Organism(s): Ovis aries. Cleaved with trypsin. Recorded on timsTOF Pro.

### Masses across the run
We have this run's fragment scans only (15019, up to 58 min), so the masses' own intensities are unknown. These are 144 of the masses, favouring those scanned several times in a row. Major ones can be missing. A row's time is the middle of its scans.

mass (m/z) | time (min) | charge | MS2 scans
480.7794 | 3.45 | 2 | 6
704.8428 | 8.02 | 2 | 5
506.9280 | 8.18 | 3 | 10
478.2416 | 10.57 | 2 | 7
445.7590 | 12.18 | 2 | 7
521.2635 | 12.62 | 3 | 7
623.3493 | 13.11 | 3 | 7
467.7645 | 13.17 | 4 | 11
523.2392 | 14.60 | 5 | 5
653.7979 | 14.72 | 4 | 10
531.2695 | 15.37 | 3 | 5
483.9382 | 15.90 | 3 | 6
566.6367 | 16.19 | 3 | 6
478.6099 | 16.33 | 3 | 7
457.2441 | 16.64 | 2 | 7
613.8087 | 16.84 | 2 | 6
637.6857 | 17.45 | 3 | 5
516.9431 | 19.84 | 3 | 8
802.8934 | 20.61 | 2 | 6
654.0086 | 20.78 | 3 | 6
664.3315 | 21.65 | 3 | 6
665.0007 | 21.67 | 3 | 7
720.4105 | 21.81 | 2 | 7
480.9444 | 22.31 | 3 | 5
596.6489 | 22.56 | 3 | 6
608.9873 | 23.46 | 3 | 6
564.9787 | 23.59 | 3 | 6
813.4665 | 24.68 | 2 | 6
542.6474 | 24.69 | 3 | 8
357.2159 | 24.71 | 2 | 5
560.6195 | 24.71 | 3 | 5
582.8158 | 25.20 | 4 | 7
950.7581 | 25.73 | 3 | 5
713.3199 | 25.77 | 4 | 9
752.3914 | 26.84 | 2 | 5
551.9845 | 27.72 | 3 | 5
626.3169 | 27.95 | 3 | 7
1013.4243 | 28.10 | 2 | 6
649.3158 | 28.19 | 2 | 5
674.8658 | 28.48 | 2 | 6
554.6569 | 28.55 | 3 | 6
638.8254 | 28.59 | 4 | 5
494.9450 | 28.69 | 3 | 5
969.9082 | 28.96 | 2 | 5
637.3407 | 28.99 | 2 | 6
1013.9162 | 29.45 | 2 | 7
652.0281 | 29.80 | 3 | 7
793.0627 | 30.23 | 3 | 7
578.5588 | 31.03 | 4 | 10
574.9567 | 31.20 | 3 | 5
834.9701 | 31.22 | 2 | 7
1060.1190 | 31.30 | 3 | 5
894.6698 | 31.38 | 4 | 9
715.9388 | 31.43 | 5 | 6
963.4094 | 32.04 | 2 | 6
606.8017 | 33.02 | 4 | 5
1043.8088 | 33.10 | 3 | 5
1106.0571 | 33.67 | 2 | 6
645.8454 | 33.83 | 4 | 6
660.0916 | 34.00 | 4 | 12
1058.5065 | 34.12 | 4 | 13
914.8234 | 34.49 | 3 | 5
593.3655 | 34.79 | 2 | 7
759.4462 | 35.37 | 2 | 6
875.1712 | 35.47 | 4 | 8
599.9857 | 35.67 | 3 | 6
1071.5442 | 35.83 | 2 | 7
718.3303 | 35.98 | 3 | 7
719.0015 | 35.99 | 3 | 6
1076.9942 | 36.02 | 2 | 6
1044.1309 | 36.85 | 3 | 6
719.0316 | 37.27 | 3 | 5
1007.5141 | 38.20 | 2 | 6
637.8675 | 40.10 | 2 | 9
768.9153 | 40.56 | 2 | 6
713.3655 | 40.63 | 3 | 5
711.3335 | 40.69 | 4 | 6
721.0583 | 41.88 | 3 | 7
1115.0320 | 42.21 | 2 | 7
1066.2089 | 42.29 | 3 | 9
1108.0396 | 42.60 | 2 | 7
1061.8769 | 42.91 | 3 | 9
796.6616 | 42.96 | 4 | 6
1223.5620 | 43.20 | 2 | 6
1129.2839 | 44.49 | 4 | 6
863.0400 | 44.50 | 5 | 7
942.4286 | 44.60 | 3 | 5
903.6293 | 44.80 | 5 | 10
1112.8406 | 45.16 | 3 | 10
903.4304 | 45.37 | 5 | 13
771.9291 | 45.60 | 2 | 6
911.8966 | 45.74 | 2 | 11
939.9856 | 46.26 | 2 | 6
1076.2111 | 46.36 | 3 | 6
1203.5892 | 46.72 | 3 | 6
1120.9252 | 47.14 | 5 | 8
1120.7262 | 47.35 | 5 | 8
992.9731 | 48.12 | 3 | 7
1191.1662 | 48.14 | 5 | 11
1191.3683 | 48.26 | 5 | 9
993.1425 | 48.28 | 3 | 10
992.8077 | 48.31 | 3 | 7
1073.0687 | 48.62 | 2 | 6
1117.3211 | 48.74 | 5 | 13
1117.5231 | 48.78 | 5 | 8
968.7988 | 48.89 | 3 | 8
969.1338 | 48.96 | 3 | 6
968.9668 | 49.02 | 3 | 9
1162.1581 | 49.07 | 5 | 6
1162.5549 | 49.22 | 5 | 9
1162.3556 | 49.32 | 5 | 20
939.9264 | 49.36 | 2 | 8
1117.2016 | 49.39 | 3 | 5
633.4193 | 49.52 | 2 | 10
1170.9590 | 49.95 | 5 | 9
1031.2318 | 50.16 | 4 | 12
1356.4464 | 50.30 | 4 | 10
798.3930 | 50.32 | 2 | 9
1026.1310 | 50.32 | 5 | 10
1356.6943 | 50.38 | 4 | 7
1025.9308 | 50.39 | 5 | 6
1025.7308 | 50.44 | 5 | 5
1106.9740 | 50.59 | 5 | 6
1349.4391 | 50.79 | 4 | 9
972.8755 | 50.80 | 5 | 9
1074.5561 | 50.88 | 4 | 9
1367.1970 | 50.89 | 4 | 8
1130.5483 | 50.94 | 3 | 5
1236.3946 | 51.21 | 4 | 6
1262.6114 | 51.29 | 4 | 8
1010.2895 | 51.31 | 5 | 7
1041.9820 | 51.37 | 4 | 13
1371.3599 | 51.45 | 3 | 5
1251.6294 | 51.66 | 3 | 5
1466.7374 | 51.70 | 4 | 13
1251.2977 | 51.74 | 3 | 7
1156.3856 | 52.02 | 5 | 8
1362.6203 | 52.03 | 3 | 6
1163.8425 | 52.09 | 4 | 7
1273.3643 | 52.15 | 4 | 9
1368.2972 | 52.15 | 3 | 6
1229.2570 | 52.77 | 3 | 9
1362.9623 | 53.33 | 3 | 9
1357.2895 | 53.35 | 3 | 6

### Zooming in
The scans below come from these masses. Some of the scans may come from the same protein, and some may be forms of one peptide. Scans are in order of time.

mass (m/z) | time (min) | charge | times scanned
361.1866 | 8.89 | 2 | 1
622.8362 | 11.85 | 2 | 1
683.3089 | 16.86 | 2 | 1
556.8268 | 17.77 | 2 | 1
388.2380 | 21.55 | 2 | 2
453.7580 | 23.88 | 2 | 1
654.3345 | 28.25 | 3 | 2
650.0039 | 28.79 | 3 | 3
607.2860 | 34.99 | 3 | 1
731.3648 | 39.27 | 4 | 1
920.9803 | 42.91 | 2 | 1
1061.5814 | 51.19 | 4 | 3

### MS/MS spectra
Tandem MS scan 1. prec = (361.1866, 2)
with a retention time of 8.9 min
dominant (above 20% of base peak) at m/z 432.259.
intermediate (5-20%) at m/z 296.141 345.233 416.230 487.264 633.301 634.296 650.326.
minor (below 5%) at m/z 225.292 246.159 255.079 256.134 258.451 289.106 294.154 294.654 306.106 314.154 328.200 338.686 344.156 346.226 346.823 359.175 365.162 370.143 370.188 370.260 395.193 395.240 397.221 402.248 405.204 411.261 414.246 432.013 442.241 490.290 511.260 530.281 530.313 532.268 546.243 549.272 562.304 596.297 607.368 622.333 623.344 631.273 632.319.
Interpretation: AMSSVAR (0.60); or another sequence or form (0.40)
Peaks accounted for:
y4	432.259
y6	650.326
y6-NH3	633.301
y2	246.159
y6-H2O	632.319
y4-H2O	414.246
y3-NH3	328.200

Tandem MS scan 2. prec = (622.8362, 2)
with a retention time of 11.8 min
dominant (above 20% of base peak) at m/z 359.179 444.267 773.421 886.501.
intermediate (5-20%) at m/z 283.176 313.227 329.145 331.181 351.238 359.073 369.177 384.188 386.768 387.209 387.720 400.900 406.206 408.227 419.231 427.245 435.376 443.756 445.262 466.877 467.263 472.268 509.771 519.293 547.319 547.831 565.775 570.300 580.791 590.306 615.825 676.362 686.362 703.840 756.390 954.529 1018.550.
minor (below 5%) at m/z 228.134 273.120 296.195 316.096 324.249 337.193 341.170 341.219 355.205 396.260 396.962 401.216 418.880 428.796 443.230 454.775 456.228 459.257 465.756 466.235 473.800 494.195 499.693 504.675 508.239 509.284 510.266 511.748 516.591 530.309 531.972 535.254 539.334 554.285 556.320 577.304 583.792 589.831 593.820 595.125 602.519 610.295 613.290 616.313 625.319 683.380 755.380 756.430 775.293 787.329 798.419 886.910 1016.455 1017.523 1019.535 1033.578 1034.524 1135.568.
Interpretation: GGIMLPEKSQGK (0.99)
Peaks accounted for:
y7	773.421
b4	359.179
a5	444.267
y8	886.501
y4	419.231
y8++	443.756
y5	547.319
b5	472.268
y7-NH3	756.390
a4	331.181
y7++	387.209
y6	676.362
y9	1017.523
b3	228.134
b4-H2O	341.170
y4-H2O	401.216
internal-SQG	273.120

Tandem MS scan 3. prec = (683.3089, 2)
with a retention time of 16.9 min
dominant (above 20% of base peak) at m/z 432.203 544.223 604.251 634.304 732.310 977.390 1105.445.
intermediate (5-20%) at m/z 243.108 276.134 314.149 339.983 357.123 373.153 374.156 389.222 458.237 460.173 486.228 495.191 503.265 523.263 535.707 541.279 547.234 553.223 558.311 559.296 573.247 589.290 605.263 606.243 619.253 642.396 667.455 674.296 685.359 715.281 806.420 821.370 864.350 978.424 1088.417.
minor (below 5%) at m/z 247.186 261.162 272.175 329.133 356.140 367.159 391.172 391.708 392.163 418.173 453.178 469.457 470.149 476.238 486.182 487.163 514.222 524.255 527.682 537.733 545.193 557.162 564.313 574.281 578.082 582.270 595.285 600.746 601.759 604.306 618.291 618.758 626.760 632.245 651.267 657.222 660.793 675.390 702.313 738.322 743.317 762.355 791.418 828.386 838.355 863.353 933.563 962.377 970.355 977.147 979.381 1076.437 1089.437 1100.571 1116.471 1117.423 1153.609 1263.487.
Interpretation: LFQNMQGDC[+57.0215]PR (0.99)
Peaks accounted for:
y5	604.251
y6	732.310
y3	432.203
y9	1105.445
y8	977.390
b5	634.304
y9-H2O++	544.223
internal-FQ	276.134
y9-NH3	1088.417
y4	547.234
b3	389.222
b4-NH3	486.228
y9++	553.223
internal-QN	243.108
b4	503.265
prec-H2O++	674.296
y6-NH3	715.281
b9-H2O	1076.437
b2	261.162
y2	272.175
y10++	626.760
y7	863.353
b6	762.355

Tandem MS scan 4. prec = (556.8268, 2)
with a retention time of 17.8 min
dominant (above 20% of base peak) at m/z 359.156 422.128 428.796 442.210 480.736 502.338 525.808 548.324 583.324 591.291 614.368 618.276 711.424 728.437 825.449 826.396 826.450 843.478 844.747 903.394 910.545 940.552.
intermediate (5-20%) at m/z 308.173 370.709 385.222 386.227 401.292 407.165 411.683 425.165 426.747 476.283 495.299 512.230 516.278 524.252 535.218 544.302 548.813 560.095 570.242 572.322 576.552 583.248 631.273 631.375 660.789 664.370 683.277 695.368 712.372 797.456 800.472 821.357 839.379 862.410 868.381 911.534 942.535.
Interpretation: LRDPETLIR (0.90)
Peaks accounted for:
y6	728.437
y7	843.478
prec-NH3++	548.324
y7-NH3	826.450
y4	502.338
b7	825.449
y5	631.375
b3	385.222
y3	401.292
b6	712.372
a7	797.456

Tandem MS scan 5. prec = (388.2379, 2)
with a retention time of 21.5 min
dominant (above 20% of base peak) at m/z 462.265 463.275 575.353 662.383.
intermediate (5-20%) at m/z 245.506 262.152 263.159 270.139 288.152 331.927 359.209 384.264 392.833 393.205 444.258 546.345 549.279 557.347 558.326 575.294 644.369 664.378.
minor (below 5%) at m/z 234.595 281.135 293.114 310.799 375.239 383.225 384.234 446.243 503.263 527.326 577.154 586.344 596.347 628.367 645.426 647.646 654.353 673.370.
Interpretation: LSLSLSR (0.99)
Peaks accounted for:
y5	575.353
y6	662.383
y4	462.265
y5-H2O	557.347
y6-H2O	644.369
y2	262.152
y5-NH3	558.326
y4-H2O	444.258
b4-H2O	383.225
y3	375.239

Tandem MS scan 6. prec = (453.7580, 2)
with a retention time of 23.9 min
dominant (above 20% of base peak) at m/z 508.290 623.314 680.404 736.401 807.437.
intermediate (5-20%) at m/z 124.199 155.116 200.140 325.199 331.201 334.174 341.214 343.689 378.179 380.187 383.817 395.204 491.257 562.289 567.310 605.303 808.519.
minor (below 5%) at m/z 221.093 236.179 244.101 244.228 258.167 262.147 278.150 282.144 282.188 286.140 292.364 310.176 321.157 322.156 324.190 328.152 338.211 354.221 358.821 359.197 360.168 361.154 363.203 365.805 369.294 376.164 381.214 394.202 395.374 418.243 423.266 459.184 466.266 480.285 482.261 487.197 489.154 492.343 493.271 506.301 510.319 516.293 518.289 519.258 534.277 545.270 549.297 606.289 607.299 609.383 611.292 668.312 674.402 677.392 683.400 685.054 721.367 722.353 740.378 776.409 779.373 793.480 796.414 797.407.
Interpretation: VAIDLGYR (0.99)
Peaks accounted for:
y4	508.290
y5	623.314
y6	736.401
y7	807.437
y4-NH3	491.257
y3	395.204
y5-H2O	605.303
internal-LGY	334.174
y3-NH3	378.179
b4-H2O	381.214
internal-GY	221.093
internal-DLG	286.140
y2-NH3	321.157
y5-NH3	606.289

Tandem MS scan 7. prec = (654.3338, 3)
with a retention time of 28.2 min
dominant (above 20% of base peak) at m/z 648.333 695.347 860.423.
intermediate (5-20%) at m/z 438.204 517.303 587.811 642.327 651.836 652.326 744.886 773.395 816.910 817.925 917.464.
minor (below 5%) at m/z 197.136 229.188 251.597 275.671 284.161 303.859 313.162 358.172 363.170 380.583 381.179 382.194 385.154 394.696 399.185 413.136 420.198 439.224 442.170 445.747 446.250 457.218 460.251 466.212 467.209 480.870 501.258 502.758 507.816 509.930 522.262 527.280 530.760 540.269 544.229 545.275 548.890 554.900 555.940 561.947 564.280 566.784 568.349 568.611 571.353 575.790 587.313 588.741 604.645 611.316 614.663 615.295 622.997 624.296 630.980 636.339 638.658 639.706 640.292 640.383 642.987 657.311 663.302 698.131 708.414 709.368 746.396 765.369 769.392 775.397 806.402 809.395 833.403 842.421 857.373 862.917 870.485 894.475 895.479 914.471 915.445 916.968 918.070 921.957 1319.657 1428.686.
Interpretation: QLSSGVSEIQQTADRWR (0.99)
Peaks accounted for:
prec-H2O+++	648.333
y15++	860.423
y11++	695.347
y14++	816.910
y13++	773.395
y10++	651.836
y12++	744.886
y16++ M+1	917.464
y9++ M+1	587.811
y3	517.303
y9++	587.313
y16++	916.968
y7-NH3	915.445
b4-NH3	399.185
y8++	530.760
y4-NH3	615.295
y7-H2O	914.471
internal-QQT	358.172
y8-NH3++	522.262

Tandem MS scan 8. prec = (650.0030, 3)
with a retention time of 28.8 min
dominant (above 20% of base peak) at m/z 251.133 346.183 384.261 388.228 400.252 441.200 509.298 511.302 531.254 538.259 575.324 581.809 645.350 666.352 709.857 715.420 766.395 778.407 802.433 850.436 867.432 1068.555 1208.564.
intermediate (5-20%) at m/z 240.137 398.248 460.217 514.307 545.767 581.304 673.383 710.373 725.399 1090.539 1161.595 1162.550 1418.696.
Interpretation: TLMALGSLAVTKN[+0.9840]DGHYR (0.60); or TLMALGSLAVTKNDGHYR[+0.9840] (0.05); or another sequence or form (0.35)
These differ only in where the modification sits.
Peaks accounted for, taking the likeliest candidate:
y13++	709.857
y14++	766.395
b3	346.183
y16++	867.432
y9	1090.539
y9++	545.767
y13	1418.696

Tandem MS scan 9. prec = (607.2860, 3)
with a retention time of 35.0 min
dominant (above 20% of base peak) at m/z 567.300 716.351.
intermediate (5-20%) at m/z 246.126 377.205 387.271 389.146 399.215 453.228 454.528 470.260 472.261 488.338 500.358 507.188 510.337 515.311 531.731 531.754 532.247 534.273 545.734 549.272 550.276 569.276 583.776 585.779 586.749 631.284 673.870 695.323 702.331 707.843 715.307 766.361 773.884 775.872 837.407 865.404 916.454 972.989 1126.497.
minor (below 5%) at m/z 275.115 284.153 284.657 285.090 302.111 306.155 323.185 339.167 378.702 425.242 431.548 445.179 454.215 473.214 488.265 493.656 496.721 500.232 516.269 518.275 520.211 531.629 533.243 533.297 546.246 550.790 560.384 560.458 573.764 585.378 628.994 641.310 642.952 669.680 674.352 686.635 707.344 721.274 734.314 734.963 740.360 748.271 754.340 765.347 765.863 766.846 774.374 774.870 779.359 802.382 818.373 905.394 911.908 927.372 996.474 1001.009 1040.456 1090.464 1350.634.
Interpretation: SWDPFRDWYPAHSR (0.35); or another sequence or form (0.65)
Peaks accounted for:
y5	567.300
y11++	716.351
a2	246.126
y3	399.215
y11-NH3++	707.843
y5-NH3	550.276
internal-PFRDWY	865.404
b8++	545.734
y9-NH3++	585.779
y4-NH3	453.228
y7	916.454
b3	389.146
y11-H2O++	707.344
b8	1090.464
internal-PAH	306.155
y5++	284.153
y12-NH3++	765.347

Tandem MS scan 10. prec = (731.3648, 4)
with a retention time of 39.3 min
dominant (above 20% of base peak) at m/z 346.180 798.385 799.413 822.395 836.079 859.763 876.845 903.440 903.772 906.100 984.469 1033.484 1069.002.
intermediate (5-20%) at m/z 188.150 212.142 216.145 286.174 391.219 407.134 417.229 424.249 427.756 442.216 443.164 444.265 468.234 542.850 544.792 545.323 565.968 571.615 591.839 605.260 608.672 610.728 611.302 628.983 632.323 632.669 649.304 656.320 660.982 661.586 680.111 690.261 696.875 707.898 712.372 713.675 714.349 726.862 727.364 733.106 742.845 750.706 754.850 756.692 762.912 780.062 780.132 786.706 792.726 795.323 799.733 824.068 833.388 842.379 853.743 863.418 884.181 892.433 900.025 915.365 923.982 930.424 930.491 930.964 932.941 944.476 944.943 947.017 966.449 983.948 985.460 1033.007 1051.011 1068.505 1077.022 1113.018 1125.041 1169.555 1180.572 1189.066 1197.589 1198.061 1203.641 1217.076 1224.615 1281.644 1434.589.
Interpretation: TLMALGSLAVTKNDGHYRGDPNWFMK (0.90)
Peaks accounted for:
y24+++ M+1	903.772
y21+++	798.385
y24+++	903.440
y6	822.395
y23+++	859.763
y22+++	836.079
y18++ M+1	1069.002
b3	346.180
b20++	1051.011
y15++	932.941
prec-H2O++++	726.862
y4	611.302
y18++	1068.505
y19++	1125.041

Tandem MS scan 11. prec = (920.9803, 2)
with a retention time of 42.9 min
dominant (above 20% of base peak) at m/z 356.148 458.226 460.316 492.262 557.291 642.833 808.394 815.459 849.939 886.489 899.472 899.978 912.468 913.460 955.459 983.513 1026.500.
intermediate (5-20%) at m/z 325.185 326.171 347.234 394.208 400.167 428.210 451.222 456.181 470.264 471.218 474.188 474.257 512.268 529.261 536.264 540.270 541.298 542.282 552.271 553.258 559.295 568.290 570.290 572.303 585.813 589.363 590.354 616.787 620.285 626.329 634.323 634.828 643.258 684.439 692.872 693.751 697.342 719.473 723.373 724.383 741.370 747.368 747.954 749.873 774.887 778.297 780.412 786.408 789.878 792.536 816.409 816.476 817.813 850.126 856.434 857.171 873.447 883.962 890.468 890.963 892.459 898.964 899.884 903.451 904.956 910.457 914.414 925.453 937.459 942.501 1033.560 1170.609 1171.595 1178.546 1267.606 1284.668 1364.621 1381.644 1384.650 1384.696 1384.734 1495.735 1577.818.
Interpretation: [+43.0058]-VSLDVNHFAPEELTVK (0.90)
Peaks accounted for:
b4	458.226
y15++	849.939
prec-NH3++	912.468
b8	955.459
y8	886.489
y11++	642.833
y7	815.459
b9	1026.500
y4	460.316
internal-PEE	356.148
b5	557.291
b7	808.394
b12	1381.644
b3-H2O	325.185
y10++	585.813
y13++	749.873
y10	1170.609
y11	1284.668
y9	1033.560
y5	589.363
y3	347.234
b14-NH3++	789.878
y11-NH3++	634.323
y11-NH3++ M+1	634.828
b8-H2O	937.459
b12-NH3	1364.621
y13-NH3++	741.370

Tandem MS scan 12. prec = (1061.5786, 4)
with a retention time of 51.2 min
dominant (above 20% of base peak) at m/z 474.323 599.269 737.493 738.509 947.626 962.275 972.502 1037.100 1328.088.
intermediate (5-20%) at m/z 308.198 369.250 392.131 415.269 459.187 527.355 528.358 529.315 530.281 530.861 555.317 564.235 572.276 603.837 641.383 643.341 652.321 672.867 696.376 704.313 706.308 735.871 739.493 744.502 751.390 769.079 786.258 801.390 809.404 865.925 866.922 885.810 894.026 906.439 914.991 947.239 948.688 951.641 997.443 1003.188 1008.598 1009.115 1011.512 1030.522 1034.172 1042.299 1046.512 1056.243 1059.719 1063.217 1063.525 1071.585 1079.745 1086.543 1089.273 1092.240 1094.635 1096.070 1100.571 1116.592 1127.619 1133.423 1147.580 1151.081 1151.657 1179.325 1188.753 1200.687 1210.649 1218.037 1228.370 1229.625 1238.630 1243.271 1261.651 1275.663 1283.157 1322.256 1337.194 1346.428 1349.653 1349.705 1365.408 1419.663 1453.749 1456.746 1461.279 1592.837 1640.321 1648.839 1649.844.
Interpretation: not identified

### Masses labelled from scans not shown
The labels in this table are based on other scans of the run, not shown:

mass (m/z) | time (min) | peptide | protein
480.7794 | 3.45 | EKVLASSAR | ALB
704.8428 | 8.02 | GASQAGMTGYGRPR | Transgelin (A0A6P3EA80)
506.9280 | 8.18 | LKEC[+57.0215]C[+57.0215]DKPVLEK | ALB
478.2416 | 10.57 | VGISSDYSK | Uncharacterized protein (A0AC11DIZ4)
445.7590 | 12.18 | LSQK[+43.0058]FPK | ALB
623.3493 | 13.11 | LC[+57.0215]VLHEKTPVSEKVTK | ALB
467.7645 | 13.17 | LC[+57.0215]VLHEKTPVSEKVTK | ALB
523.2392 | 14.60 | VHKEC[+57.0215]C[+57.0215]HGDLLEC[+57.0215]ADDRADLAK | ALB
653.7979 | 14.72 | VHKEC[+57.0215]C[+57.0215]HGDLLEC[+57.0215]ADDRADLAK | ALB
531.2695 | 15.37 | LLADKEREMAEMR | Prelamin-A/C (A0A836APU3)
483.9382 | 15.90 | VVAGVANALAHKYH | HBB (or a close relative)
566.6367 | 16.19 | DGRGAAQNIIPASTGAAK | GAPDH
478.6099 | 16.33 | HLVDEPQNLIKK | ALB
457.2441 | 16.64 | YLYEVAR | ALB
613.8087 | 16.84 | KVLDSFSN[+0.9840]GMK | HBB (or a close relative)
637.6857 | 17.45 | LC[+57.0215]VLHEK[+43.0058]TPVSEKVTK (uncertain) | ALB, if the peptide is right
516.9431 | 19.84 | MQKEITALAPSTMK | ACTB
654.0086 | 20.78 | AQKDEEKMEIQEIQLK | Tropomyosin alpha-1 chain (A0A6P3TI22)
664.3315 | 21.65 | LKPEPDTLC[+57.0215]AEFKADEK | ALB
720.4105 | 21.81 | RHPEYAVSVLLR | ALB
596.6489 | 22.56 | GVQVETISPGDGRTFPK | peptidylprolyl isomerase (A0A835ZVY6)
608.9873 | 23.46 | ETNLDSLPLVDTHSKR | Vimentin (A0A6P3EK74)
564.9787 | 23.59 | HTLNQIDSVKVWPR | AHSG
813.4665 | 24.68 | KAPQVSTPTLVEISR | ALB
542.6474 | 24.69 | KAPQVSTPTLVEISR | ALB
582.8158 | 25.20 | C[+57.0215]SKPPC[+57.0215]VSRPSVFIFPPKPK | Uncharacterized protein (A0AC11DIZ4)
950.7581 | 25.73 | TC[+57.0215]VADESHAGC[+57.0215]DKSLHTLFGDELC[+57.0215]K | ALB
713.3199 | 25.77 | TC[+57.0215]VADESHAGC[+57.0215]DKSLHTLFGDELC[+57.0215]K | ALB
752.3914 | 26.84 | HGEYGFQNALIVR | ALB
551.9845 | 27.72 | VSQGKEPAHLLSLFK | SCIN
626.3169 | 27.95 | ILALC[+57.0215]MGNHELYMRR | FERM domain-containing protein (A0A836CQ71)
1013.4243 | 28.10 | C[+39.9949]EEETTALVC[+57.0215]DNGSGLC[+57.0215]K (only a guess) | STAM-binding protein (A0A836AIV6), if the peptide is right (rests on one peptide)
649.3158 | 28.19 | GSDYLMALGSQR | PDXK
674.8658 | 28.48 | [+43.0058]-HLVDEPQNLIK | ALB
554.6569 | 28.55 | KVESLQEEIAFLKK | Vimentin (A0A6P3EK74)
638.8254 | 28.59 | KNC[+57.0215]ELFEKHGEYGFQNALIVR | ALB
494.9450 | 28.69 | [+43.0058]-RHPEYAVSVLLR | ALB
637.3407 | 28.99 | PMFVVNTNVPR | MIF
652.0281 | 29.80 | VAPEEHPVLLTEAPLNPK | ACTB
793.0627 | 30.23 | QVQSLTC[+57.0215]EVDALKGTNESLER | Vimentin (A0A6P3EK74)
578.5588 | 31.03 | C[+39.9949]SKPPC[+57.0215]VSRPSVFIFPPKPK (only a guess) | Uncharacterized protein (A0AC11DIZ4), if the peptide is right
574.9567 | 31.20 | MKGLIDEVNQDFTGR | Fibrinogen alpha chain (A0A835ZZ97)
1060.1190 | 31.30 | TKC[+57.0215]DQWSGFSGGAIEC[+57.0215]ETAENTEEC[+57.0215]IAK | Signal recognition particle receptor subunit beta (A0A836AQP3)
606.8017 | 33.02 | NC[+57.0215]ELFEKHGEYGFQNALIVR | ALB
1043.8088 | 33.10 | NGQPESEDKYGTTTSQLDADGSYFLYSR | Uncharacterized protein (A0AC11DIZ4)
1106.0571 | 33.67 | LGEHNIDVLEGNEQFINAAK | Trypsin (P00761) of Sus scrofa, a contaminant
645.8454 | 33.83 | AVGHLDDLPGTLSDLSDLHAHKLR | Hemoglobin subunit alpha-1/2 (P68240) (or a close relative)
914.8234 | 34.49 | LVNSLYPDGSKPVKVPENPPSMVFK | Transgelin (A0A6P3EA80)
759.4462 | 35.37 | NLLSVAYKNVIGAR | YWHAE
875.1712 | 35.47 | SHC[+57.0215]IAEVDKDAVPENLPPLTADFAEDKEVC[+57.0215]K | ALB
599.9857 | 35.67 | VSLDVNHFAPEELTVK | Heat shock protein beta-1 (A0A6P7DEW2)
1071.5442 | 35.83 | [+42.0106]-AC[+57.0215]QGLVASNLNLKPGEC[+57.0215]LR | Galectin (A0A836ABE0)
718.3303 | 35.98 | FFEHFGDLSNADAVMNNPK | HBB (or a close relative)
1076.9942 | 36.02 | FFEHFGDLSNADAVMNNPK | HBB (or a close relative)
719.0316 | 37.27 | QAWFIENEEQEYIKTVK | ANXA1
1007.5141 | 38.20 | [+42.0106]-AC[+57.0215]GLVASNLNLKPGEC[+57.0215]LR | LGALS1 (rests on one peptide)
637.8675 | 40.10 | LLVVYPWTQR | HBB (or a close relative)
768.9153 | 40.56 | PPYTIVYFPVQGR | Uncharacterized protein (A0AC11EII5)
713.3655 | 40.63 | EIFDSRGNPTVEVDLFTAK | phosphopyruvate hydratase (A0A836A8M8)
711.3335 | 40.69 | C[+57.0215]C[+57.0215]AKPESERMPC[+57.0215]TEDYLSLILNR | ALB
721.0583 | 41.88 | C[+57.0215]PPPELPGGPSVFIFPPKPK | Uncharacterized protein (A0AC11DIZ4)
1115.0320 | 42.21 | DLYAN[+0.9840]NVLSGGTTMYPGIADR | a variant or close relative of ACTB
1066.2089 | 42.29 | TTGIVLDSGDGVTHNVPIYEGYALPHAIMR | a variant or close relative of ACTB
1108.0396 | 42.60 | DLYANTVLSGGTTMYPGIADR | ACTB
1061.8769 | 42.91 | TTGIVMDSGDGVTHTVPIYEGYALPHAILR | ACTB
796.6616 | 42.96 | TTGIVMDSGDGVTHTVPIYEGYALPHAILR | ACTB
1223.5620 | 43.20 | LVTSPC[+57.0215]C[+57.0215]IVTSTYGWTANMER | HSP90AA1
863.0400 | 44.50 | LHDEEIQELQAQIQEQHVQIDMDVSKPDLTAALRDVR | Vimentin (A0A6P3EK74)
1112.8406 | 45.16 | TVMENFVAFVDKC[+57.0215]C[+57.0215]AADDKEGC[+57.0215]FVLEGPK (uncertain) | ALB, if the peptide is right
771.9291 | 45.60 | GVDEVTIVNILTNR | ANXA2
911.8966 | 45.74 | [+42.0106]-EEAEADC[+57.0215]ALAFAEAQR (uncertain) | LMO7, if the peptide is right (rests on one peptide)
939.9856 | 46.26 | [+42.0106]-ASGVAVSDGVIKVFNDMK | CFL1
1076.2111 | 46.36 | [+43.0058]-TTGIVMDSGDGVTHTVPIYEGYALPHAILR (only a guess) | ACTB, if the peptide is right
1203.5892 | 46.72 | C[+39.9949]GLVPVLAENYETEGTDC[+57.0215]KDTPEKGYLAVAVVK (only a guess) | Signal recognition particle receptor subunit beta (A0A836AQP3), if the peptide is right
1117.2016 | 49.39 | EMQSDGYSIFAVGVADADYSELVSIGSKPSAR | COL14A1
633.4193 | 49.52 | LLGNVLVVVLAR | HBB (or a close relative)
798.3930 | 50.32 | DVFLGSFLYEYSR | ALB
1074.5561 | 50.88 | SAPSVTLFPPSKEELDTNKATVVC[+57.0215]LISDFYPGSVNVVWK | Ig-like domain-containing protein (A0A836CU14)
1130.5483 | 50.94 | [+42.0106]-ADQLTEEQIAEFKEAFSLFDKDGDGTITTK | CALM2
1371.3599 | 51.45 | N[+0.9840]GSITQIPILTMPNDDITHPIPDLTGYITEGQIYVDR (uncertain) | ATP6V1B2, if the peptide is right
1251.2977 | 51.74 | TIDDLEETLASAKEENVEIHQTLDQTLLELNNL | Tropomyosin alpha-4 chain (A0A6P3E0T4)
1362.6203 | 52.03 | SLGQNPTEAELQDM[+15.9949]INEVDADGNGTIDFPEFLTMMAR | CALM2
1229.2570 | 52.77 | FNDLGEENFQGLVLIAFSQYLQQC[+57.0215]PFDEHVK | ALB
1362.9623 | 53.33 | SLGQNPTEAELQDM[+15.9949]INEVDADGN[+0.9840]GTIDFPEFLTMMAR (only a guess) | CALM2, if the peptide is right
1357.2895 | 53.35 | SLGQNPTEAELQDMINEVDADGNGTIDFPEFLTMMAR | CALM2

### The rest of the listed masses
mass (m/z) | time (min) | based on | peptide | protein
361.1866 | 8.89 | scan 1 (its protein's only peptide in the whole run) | AMSSVAR (uncertain) | SKA complex subunit 1 (A0A6P3EG34), if the peptide is right (rests on one peptide)
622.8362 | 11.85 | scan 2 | GGIMLPEKSQGK | 10 kDa heat shock protein, mitochondrial (A0A836A170)
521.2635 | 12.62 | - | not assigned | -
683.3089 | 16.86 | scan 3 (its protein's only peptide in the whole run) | LFQNMQGDC[+57.0215]PR | Transferrin receptor protein 1 (A0A836D7H4) (rests on one peptide)
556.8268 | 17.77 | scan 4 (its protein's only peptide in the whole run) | LRDPETLIR | S100A9 (rests on one peptide)
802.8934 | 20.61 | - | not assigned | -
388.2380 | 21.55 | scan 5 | LSLSLSR | PDLIM7
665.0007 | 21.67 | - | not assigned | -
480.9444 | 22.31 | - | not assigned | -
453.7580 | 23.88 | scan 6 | VAIDLGYR | Aldo-keto reductase family 1 member B1 (A0A836AH49)
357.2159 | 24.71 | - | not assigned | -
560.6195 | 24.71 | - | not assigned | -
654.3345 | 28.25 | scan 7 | QLSSGVSEIQQTADRWR | Heat shock protein beta-1 (A0A6P7DEW2)
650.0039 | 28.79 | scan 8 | TLMALGSLAVTKN[+0.9840]DGHYR (uncertain) | Transgelin (A0A6P3EA80), if the peptide is right
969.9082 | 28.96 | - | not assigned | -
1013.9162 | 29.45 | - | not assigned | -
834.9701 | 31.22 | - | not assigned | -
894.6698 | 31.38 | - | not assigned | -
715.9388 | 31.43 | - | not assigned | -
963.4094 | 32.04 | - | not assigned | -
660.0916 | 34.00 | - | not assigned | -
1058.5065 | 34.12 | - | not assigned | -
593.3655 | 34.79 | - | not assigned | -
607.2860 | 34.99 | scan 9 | SWDPFRDWYPAHSR (only a guess) | Heat shock protein beta-1 (A0A6P7DEW2), if the peptide is right
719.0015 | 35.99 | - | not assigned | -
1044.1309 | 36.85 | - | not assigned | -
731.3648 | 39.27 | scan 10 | TLMALGSLAVTKNDGHYRGDPNWFMK | Transgelin (A0A6P3EA80)
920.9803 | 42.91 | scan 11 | [+43.0058]-VSLDVNHFAPEELTVK | Heat shock protein beta-1 (A0A6P7DEW2)
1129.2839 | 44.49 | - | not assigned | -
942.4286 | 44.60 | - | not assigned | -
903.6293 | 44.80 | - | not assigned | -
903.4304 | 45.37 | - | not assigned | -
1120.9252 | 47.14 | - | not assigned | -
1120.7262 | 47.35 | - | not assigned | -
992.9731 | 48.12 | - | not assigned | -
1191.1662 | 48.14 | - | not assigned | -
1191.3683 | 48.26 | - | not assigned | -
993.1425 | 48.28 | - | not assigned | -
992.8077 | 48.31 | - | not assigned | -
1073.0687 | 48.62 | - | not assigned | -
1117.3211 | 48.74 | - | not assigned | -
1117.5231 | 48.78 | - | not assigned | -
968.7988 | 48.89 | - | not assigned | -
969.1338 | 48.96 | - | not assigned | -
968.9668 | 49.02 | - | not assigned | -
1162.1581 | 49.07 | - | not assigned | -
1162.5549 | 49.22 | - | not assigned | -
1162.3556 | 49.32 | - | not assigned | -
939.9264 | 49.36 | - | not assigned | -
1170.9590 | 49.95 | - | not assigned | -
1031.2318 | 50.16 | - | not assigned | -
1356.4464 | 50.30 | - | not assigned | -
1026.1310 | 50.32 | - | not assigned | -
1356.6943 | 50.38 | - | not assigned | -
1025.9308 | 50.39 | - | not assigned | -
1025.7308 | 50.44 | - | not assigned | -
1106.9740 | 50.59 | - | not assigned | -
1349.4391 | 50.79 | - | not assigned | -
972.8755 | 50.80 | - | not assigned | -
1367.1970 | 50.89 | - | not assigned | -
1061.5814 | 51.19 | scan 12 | not assigned | -
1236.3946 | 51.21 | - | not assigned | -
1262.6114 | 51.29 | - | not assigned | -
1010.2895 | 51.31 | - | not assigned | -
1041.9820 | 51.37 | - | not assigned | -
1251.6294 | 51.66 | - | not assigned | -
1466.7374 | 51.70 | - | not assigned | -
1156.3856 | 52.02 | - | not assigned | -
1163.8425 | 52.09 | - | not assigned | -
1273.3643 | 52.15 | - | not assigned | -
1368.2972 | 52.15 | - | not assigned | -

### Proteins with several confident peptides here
- Scans 7 and 11: 2 peptides of Heat shock protein beta-1 (JEQ12_012626, A0A6P7DEW2). These scans cover residues 76-108 of its 201 residues. Scan 9 may belong here too.